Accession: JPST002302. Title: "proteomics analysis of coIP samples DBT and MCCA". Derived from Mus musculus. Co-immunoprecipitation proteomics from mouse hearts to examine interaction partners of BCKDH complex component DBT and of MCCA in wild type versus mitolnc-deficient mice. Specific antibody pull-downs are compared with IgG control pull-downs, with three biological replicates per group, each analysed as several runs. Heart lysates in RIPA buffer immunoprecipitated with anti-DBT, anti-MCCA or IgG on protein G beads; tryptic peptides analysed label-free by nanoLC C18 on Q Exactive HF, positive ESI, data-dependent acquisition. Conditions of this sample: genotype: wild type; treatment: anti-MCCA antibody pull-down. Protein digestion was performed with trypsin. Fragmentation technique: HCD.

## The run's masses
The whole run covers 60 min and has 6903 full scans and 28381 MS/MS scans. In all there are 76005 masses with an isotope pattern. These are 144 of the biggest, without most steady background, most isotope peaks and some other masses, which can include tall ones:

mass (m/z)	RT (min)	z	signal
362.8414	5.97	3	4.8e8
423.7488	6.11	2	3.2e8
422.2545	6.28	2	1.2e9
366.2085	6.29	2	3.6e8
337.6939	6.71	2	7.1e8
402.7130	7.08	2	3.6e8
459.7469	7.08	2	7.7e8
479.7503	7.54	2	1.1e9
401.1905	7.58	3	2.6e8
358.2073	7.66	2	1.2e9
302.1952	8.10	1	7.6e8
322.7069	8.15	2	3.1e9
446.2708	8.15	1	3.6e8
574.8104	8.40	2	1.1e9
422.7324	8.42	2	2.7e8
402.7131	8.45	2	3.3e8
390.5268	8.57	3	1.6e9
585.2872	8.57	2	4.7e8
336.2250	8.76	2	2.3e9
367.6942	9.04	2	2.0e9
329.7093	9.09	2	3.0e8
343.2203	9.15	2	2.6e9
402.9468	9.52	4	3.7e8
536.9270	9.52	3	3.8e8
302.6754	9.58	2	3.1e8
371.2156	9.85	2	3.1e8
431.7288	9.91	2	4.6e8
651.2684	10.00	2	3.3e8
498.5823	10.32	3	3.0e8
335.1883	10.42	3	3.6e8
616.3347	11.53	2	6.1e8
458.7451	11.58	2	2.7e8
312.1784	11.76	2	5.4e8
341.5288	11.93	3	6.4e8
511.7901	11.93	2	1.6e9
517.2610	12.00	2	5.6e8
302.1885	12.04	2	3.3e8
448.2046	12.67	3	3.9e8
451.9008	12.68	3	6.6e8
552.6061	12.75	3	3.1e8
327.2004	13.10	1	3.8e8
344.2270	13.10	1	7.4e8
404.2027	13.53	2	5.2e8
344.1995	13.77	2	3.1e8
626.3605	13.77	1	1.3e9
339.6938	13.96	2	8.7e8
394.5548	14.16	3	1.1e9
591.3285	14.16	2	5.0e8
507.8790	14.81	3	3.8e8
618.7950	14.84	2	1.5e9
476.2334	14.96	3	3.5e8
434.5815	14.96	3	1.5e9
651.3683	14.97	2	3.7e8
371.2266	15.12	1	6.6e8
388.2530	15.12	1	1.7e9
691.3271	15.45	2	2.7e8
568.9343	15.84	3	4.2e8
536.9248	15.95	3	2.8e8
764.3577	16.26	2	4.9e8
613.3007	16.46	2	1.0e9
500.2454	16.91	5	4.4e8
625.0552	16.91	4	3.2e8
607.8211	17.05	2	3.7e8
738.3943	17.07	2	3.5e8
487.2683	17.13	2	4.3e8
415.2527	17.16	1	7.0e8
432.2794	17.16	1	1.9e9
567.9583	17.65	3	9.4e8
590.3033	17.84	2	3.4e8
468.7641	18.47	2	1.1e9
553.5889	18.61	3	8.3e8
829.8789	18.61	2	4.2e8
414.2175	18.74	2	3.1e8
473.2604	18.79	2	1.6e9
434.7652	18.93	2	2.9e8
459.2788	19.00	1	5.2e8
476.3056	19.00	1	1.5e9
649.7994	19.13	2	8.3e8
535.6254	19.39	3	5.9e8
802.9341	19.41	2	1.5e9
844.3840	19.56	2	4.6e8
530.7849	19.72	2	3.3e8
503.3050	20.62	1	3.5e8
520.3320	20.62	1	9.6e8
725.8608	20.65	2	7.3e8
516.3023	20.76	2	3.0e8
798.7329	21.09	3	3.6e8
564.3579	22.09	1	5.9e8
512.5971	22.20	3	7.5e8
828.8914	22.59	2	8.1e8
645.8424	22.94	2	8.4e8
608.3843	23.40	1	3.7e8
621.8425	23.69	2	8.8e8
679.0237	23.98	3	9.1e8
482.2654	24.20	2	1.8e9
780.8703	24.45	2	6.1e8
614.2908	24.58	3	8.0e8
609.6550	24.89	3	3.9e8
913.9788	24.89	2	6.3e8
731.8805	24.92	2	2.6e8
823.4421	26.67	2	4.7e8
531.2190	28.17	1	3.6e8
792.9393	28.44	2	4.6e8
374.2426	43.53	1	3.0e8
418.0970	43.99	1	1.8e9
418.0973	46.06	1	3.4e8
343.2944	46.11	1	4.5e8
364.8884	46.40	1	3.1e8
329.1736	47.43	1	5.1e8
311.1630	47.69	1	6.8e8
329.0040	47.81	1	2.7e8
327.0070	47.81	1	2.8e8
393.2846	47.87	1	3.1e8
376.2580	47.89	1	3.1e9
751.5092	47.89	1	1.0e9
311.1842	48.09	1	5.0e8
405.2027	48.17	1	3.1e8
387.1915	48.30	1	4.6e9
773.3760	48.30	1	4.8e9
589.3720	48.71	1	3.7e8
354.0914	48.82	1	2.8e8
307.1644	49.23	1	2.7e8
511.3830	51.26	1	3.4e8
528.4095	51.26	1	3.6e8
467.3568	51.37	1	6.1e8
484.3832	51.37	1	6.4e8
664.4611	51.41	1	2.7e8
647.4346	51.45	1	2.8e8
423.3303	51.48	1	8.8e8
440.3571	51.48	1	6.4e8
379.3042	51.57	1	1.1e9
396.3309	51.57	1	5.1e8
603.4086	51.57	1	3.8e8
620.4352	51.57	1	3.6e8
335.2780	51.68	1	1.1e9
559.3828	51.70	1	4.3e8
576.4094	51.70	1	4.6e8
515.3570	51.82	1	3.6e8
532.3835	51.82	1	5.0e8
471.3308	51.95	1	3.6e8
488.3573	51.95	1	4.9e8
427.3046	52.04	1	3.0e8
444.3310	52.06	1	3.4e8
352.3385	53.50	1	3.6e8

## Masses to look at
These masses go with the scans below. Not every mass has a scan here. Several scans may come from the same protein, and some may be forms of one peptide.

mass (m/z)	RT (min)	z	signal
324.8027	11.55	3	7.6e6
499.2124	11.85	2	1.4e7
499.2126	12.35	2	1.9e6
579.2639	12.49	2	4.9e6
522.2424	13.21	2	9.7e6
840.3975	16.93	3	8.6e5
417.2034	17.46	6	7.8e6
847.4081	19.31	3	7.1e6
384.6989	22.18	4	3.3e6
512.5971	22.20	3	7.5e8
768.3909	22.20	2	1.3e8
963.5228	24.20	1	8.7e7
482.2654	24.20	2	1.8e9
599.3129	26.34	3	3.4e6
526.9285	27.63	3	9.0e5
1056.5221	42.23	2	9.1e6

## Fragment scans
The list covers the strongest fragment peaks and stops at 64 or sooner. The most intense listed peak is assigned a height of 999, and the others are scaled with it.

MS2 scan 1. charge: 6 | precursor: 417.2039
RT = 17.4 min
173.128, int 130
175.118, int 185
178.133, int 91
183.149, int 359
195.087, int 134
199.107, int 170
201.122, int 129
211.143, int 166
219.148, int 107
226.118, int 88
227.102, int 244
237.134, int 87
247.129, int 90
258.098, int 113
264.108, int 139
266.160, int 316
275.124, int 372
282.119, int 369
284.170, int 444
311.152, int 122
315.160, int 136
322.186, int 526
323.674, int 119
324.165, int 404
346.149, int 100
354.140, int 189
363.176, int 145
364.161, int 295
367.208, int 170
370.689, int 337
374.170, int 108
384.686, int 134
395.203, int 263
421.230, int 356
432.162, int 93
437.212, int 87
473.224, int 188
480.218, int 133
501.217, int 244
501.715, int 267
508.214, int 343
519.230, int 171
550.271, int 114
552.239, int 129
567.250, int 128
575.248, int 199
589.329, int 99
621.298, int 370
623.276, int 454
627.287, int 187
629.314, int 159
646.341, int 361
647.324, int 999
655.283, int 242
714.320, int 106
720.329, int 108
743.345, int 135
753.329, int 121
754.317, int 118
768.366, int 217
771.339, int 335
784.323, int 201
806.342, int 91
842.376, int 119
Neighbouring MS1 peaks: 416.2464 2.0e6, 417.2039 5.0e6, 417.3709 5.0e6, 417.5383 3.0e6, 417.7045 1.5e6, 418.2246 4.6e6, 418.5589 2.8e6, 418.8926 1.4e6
Peak identities: y2 +HK (284.17), y3 +H (421.23), y4 +Q(deam) (550.27), y5 +P (647.32), y5²⁺ (324.17), b2 +LS (201.12), b4 +GH (395.20), b6 +PE (621.30), b6²⁺ (311.15), b7 +F (768.37), b7²⁺ (384.69), y2-H2O (266.16), a2 (173.13), a4 (367.21), internal SGH-H2O (264.11), internal SGH (282.12), internal HPE-H2O (346.15), internal HTD (354.14), internal HPE (364.16), internal PEF (374.17), internal PQ(deam)HH (501.22)
Suggested sequence: LSGHPEFEAGNVHTDFIPQ(deam)HHK
Estimated confidence: 70%
Not ruled out: LSGHPEFEAGNVHTDFIPQHHK picked at isotope +1 (confidence 10%); LSGHPEFEAGN(deam)VHTDFIPQHHK (confidence 5%)

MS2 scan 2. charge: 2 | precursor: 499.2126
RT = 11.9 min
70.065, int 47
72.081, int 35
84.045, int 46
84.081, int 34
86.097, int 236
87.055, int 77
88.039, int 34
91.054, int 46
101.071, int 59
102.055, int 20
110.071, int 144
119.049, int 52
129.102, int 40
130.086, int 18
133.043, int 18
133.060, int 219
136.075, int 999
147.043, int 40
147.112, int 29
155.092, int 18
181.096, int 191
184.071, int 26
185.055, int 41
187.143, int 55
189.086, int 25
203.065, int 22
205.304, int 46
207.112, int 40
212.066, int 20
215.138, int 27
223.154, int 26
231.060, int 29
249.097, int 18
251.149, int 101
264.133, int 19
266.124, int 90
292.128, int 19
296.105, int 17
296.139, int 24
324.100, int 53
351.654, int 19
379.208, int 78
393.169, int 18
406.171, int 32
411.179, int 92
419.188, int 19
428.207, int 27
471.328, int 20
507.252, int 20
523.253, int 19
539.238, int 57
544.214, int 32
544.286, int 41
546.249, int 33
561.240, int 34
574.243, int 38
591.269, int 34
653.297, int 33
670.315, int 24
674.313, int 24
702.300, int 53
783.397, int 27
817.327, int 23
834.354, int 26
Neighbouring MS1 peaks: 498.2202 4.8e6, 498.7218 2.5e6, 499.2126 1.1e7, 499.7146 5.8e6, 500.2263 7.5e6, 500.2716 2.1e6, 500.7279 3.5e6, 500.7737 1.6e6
Peak identities: y1 +N (133.06), y4 +HQY (561.24), y6 +C(cam)L (834.35), b2 +YC(cam) (324.10), b4 +LH (574.24), b5 +Q (702.30), b5²⁺ (351.65), y3-H2O (406.17), y4-NH3 (544.21), y6-NH3 (817.33), a2 (296.11), a4 (546.25), internal LH-CO (223.15), internal LH (251.15), internal QY-CO (264.13), internal HQ (266.12), internal QY (292.13), internal LHQ (379.21), internal C(cam)LH (411.18), internal C(cam)LHQ (539.24), immonium Q-NH3 (84.05), immonium L/I (86.10), immonium N (87.06), immonium Q (101.07), immonium H (110.07), immonium C(cam) (133.04), immonium Y (136.08)
Suggested sequence: YC(cam)LHQYN
Estimated confidence: 98%

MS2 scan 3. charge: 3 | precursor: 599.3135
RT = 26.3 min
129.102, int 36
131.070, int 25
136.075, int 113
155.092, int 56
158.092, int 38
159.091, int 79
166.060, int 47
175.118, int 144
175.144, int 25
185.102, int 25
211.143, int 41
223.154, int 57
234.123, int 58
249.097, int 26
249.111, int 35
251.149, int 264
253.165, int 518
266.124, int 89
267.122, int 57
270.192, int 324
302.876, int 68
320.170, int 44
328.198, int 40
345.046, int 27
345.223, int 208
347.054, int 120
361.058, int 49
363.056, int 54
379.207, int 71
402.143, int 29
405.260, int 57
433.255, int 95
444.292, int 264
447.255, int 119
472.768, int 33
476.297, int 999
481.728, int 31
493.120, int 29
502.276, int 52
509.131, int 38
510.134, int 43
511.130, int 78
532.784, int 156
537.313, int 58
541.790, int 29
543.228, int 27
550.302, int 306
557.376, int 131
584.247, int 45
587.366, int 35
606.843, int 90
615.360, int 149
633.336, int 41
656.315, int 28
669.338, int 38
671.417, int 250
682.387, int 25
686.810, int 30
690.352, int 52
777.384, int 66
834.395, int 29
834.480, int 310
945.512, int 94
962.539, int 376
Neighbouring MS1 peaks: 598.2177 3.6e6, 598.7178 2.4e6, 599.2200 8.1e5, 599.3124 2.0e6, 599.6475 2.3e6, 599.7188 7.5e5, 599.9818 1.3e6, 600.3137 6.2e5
Peak identities: y1 +R (175.12), y3 +GL (345.22), y4 +V (444.29), y5 +I (557.38), y6 +N (671.42), y7 +Y (834.48), y8 +Q (962.54), y9²⁺ +H (550.30), y10²⁺ +L (606.84), b2 +LR (270.19), b3 +Y (433.26), b4 +C(triox) (584.25), b6 +LH (834.40), b7²⁺ +Q (481.73), y1-NH3 (158.09), y3-NH3 (328.20), y8-NH3 (945.51), y9-NH3²⁺ (541.79), b2-NH3 (253.17), a3 (405.26), internal LH-CO (223.15), internal LH (251.15), internal HQ (266.12), internal RY (320.17), internal LHQ (379.21), internal C(triox)LH (402.14), internal HQYN (543.23), immonium Y (136.08)
Suggested sequence: LRYC(triox)LHQYNIVGLR
Estimated confidence: 90%

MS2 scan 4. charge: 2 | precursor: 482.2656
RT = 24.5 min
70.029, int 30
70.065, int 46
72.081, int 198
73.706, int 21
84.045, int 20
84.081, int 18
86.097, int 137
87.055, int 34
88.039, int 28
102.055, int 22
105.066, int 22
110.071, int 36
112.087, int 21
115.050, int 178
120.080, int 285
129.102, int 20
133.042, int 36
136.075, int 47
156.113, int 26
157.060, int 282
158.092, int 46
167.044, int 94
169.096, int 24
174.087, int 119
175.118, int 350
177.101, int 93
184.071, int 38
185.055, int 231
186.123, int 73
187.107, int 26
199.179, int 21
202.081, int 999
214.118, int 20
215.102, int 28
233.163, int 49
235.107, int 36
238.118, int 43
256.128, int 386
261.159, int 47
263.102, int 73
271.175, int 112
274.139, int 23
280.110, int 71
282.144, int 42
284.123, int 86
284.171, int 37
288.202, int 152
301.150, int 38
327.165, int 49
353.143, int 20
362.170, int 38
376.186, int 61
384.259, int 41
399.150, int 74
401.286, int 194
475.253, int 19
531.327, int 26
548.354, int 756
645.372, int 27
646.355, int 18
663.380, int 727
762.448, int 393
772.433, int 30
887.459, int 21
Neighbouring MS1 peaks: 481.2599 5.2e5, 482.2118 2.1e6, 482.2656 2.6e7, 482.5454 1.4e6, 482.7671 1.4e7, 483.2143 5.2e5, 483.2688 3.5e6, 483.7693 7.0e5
Peak identities: y1 +R (175.12), y2 +L (288.20), y3 +L (401.29), y4 +F (548.35), y5 +D (663.38), y6 +V (762.45), b2 +SN (202.08), b3 +V (301.15), y1-NH3 (158.09), y2-NH3 (271.18), y3-NH3 (384.26), y4-NH3 (531.33), y5-H2O (645.37), y5-NH3 (646.36), b2-H2O (184.07), b2-NH3 (185.06), b3-NH3 (284.12), b4-NH3 (399.15), a2 (174.09), internal NV-CO (186.12), internal VD-CO (187.11), internal NV (214.12), internal VD (215.10), internal FL-CO (233.16), internal DF-CO (235.11), internal FL (261.16), internal DF (263.10), internal VDF (362.17), internal DFL (376.19), internal VDFL (475.25), immonium V (72.08), immonium L/I (86.10), immonium N (87.06), immonium D (88.04), immonium R-NH3 (112.09), immonium F (120.08)
Suggested sequence: SNVDFLLR
Estimated confidence: 99%

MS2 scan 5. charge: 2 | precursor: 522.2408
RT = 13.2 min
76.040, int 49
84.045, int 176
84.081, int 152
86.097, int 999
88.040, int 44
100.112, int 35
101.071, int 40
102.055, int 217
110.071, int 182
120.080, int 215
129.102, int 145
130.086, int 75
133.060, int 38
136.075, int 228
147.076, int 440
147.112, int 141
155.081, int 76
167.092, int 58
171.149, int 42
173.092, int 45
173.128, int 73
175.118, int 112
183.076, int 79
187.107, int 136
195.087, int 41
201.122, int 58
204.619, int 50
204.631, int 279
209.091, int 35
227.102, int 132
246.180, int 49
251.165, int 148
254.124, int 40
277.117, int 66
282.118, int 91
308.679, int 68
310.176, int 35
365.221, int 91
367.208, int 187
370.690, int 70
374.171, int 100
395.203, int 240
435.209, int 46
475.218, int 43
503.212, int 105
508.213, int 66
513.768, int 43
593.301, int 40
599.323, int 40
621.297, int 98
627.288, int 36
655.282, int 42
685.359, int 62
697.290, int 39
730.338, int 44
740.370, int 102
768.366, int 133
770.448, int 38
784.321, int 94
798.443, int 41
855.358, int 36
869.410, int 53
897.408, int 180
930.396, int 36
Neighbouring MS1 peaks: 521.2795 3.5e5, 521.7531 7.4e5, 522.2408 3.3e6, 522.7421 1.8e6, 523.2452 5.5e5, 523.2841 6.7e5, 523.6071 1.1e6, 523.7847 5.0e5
Peak identities: y1 +G (76.04), y2 +A (147.08), y9 (930.40), b2 +LS (201.12), b4 +GH (395.20), b6 +PE (621.30), b7 +F (768.37), b8 +E (897.41), a2 (173.13), a4 (367.21), a6 (593.30), a7 (740.37), a8 (869.41), internal SGH (282.12), internal PEF (374.17), internal PEFE (503.21), immonium E-H2O (84.05), immonium L/I (86.10), immonium E (102.06), immonium H (110.07), immonium F (120.08)
Suggested sequence: LSGHPEFEAG
Estimated confidence: 99%

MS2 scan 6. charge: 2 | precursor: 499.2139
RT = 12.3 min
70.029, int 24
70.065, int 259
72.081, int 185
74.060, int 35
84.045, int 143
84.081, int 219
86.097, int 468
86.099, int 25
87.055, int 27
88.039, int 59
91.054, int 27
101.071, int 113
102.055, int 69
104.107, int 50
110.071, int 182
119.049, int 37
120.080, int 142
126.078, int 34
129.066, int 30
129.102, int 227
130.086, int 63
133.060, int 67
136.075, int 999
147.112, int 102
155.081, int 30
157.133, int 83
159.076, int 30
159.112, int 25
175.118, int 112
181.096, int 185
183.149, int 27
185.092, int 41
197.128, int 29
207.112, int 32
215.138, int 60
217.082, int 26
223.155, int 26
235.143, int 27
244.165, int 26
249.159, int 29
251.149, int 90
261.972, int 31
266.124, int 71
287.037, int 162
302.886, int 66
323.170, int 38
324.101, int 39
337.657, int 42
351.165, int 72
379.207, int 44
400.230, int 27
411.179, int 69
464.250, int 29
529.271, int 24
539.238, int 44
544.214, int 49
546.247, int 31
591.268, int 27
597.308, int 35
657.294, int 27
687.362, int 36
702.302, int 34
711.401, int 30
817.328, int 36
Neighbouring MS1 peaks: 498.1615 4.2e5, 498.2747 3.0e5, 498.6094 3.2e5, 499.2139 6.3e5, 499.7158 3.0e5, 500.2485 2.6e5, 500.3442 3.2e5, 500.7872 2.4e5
Peak identities: nothing assigned
Suggested sequence: not identified

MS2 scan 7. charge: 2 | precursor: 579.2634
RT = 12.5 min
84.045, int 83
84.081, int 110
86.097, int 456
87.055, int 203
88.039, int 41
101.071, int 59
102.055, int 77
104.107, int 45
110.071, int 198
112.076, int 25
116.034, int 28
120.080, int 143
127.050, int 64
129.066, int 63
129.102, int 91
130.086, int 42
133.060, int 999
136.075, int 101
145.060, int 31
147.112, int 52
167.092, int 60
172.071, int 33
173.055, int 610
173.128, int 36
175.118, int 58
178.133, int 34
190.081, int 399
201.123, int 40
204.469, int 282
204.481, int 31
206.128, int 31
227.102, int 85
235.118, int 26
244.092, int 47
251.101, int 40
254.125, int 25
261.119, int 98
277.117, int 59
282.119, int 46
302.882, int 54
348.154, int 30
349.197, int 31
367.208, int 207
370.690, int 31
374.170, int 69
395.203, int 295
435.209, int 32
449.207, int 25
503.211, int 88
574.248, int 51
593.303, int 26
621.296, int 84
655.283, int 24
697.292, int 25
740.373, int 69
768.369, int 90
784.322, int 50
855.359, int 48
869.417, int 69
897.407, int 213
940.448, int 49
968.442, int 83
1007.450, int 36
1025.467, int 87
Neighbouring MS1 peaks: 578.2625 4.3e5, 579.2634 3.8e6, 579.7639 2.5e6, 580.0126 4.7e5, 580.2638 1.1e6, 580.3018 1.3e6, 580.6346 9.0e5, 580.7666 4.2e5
Compared with scan 5, the neutral mass is about 114.05 Da heavier. The peaks in common include scan 5's b2, b4, b6, b7 and b8. Shifted by that mass: that scan's y1 to 190.08 (y2 here), y2 to 261.12 (y3 here).
Peak identities: y1 +N (133.06), y2 +G (190.08), y3 +A (261.12), b2 +LS (201.12), b4 +GH (395.20), b6 +PE (621.30), b7 +F (768.37), b8 +E (897.41), b8²⁺ (449.21), b9 +A (968.44), b10 +G (1025.47), y1-NH3 (116.03), y2-H2O (172.07), y2-NH3 (173.06), y3-NH3 (244.09), b10-H2O (1007.45), a2 (173.13), a4 (367.21), a6 (593.30), a7 (740.37), a8 (869.42), a9 (940.45), internal AG-CO (101.07), internal SG-H2O (127.05), internal AG (129.07), internal SG (145.06), internal PE (227.10), internal HP (235.12), internal EF (277.12), internal SGH (282.12), internal FEA (348.15), internal PEF (374.17), internal PEFE (503.21), internal PEFEA (574.25), immonium E-H2O (84.05), immonium L/I (86.10), immonium N (87.06), immonium E (102.06), immonium H (110.07), immonium F (120.08)
Suggested sequence: LSGHPEFEAGN
Estimated confidence: 99%

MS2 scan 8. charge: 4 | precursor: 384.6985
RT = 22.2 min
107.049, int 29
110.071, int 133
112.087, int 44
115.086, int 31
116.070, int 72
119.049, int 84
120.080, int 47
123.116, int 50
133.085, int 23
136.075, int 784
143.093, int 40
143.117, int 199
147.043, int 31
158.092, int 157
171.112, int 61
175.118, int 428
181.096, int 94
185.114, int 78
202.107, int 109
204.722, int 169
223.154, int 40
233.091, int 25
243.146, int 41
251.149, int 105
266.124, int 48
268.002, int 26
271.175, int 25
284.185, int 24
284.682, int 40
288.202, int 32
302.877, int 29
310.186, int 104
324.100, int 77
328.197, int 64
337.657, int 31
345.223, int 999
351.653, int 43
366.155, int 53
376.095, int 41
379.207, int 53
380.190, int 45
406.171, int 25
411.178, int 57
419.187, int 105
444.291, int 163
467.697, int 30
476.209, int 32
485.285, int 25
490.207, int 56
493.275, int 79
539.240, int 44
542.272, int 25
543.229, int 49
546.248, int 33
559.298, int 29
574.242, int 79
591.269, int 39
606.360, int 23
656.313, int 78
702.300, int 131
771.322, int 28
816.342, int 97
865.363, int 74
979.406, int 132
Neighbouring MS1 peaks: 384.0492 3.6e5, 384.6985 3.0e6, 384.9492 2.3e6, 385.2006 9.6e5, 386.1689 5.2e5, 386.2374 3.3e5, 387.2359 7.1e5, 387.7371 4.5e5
Relative to scan 2, this peptide measures about 538.35 Da heavier. Recurring here: scan 2's b2, b4, b5 and b5²⁺.
Peak identities: y1 +R (175.12), y2 +L (288.20), y3 +G (345.22), y4 +V (444.29), b2 +YC(cam) (324.10), b4 +LH (574.24), b5 +Q (702.30), b5²⁺ (351.65), b6 +Y (865.36), b7 +N (979.41), b7²⁺ (490.21), y1-NH3 (158.09), y2-NH3 (271.18), y3-NH3 (328.20), a4 (546.25), internal GL-CO (143.12), internal GL (171.11), internal LH-CO (223.15), internal LH (251.15), internal HQ (266.12), internal LHQ (379.21), internal QYN (406.17), internal C(cam)LH (411.18), internal C(cam)LHQ (539.24), internal LHQY (542.27), internal HQYN (543.23), immonium H (110.07), immonium R-NH3 (112.09), immonium Y (136.08)
Suggested sequence: YC(cam)LHQYNIVGLR
Estimated confidence: 99%

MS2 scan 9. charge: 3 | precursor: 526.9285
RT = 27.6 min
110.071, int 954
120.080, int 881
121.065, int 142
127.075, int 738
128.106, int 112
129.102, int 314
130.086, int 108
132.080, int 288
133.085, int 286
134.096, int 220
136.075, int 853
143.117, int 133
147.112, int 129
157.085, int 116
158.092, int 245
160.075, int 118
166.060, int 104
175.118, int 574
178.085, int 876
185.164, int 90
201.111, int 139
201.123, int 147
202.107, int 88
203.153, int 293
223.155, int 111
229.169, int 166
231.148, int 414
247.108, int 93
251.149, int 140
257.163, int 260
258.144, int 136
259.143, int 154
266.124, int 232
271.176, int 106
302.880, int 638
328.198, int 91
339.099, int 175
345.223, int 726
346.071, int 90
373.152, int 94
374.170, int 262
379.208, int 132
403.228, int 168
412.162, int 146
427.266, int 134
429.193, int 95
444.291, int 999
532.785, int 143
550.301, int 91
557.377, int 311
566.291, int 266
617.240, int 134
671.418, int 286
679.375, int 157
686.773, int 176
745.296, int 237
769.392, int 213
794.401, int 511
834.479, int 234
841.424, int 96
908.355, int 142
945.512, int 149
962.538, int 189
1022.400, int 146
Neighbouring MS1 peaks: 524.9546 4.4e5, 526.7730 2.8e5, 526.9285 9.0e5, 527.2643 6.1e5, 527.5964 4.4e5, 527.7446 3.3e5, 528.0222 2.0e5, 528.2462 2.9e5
Against scan 8, this peptide measures about 43.00 Da heavier. The peaks in common include scan 8's y1, y3 and y4. Shifted by that mass, divided by the ion's charge: scan 8's b4 to 617.24, b5 to 745.30, b5²⁺ to 373.15, b7 to 1022.40.
Peak identities: y1 +R (175.12), y3 +GL (345.22), y4 +V (444.29), y5 +I (557.38), y6 +N (671.42), y7 +Y (834.48), y8 +Q (962.54), y9²⁺ +H (550.30), b4 (617.24), b5 +Q (745.30), b5²⁺ (373.15), b7 +YN (1022.40), y1-NH3 (158.09), y2-NH3 (271.18), y3-NH3 (328.20), y4-NH3 (427.27), y8-NH3 (945.51), internal LHQ (379.21), immonium H (110.07), immonium Y (136.08)
Suggested sequence: (carb)-YC(cam)LHQYNIVGLR
Estimated confidence: 85%
Not ruled out: anything else (confidence 15%)

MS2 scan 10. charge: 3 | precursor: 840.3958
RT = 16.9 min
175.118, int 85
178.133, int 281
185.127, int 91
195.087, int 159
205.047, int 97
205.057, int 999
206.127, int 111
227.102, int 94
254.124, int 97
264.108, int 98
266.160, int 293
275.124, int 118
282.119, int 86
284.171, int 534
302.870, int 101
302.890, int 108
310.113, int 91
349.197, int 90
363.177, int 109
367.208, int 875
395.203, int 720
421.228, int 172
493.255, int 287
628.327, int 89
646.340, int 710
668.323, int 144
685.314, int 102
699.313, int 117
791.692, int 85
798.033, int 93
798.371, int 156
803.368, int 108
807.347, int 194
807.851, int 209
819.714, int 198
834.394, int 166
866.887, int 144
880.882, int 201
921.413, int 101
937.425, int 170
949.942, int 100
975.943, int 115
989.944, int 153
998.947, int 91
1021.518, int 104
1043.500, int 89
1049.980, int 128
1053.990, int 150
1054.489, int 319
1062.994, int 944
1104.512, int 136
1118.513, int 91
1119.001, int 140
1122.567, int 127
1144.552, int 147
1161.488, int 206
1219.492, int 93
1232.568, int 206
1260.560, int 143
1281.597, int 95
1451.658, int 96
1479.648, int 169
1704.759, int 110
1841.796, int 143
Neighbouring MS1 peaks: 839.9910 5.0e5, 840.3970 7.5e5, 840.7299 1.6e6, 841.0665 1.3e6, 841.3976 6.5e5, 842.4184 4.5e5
Peak identities: y2 +HK (284.17), y3 +H (421.23), y5 +PQ (646.34), y8 +DFI (1021.52), y9 +T (1122.57), y16²⁺ (949.94), y18²⁺ +PE (1062.99), b4 (395.20), b11 (1161.49), b12 +V (1260.56), b13²⁺ +H (699.31), b15²⁺ +TD (807.35), b16²⁺ +F (880.88), b17²⁺ +I (937.43), b19²⁺ +PQ (1049.98), b20²⁺ +H (1118.51), y2-H2O (266.16), y18-H2O²⁺ (1053.99), y18-NH3²⁺ (1054.49), a4 (367.21), a12 (1232.57), precursor-H2O³⁺ (834.39), internal GH (195.09), internal PE (227.10), internal SGH-H2O (264.11), internal HH (275.12), internal SGH (282.12), internal PQH (363.18), b15²⁺ isotope (807.85)
Suggested sequence: LSGHPEFEAGNVHTDFIPQHHK with a sodium ion in place of a proton (+21.982 Da) (unlocalised)
Estimated confidence: 90%

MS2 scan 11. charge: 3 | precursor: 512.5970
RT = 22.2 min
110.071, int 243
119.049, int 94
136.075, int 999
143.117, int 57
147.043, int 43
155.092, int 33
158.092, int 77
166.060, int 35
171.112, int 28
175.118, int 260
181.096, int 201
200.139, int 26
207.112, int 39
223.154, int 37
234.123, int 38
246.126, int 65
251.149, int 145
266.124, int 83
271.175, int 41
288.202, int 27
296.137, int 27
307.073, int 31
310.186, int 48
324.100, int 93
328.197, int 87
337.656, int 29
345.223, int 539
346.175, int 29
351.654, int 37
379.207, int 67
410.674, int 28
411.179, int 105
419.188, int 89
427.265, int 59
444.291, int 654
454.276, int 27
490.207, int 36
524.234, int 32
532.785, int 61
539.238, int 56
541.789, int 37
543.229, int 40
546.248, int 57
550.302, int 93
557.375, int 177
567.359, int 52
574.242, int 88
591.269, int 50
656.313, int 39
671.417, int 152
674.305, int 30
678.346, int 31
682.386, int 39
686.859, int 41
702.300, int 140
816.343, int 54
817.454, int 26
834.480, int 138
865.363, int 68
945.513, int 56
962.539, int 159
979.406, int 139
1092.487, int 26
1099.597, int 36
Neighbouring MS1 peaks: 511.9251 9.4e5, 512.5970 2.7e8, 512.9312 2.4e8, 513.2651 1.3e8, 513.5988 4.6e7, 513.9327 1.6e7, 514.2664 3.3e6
The same neutral mass as scan 8, at another charge and at about the same time. Shared peaks include scan 8's b5²⁺, b6, b7, b7²⁺, y1, y2, y3 and y4.
Peak identities: y1 +R (175.12), y2 +L (288.20), y3 +G (345.22), y4 +V (444.29), y5 +I (557.38), y6 +N (671.42), y7 +Y (834.48), y8 +Q (962.54), y9 +H (1099.60), y9²⁺ (550.30), y11²⁺ +C(cam)L (686.86), b2 +YC(cam) (324.10), b4 +LH (574.24), b5 +Q (702.30), b5²⁺ (351.65), b6 +Y (865.36), b7 +N (979.41), b7²⁺ (490.21), b8 +I (1092.49), y1-NH3 (158.09), y2-NH3 (271.18), y3-NH3 (328.20), y4-NH3 (427.27), y7-NH3 (817.45), y8-NH3 (945.51), y9-NH3²⁺ (541.79), y11-NH3²⁺ (678.35), a4 (546.25), a5 (674.31), internal GL-CO (143.12), internal GL (171.11), internal LH-CO (223.15), internal LH (251.15), internal HQ (266.12), internal LHQ (379.21), internal C(cam)LH (411.18), internal C(cam)LHQ (539.24), internal HQYN (543.23), immonium H (110.07), immonium Y (136.08)
Suggested sequence: YC(cam)LHQYNIVGLR
Estimated confidence: 99%

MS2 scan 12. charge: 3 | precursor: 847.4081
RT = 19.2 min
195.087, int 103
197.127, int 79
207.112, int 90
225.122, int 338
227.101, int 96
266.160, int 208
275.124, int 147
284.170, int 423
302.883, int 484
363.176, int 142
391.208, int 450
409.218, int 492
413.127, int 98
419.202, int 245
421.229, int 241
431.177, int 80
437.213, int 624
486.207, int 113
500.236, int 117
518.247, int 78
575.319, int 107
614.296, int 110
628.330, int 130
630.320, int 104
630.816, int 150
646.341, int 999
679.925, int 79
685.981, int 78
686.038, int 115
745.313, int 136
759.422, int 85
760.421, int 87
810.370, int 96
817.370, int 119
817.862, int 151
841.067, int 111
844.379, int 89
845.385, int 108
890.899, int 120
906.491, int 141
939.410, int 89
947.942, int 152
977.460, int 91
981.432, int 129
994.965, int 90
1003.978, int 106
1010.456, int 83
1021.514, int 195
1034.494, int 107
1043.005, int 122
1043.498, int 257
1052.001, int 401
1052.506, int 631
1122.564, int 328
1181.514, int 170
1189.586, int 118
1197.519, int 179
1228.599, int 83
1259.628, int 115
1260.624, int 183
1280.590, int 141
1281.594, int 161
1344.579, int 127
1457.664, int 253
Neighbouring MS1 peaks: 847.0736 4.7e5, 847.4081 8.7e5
Peak identities: y2 +HK (284.17), y3 +H (421.23), y5 +PQ (646.34), y6 +I (759.42), y7 +F (906.49), y8 +D (1021.51), y9 +T (1122.56), y10 +H (1259.63), y10²⁺ (630.32), y18²⁺ (1052.00), b12 (1281.59), b15²⁺ +HTD (817.86), b17²⁺ +FI (947.94), y2-H2O (266.16), y17-NH3²⁺ (994.97), y18-H2O²⁺ (1043.01), y18-NH3²⁺ (1043.50), b17-NH3²⁺ (939.41), internal PQH (363.18), internal PQHH (500.24), y10²⁺ isotope (630.82), y18²⁺ isotope (1052.51)
Suggested sequence: (carb)-LSGHPEFEAGNVHTDFIPQHHK
Estimated confidence: 35%
Not ruled out: anything else (confidence 65%)

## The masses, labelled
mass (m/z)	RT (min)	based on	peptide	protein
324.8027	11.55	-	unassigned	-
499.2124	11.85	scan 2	YC(cam)LHQYN	Mccc1
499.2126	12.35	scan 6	unassigned	-
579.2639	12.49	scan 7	LSGHPEFEAGN	Mccc1
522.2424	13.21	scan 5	LSGHPEFEAG	Mccc1
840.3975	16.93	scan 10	LSGHPEFEAGNVHTDFIPQHHK plus a sodium ion in place of a proton (+21.982 Da), site not determined	Mccc1
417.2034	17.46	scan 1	LSGHPEFEAGNVHTDFIPQ(deam)HHK (modification uncertain)	Mccc1
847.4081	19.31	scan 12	(carb)-LSGHPEFEAGNVHTDFIPQHHK (only a guess)	Mccc1, if the peptide is right
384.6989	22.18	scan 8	YC(cam)LHQYNIVGLR	Mccc1
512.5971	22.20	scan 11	YC(cam)LHQYNIVGLR	Mccc1
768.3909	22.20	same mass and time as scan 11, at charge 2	YC(cam)LHQYNIVGLR	Mccc1
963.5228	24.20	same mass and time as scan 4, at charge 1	SNVDFLLR	Mccc1
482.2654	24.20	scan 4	SNVDFLLR	Mccc1
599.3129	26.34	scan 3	LRYC(triox)LHQYNIVGLR	Mccc1
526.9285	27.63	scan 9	(carb)-YC(cam)LHQYNIVGLR	Mccc1
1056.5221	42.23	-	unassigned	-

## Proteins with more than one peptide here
- Scans 1, 2, 3, 4, 5, 7, 8, 9, 10 and 11: 7 peptides of Methylcrotonoyl-CoA carboxylase subunit alpha, mitochondrial (Mccc1, Q99MR8). These scans cover residues 447-490 of its 717 residues. Scan 12 may belong here too.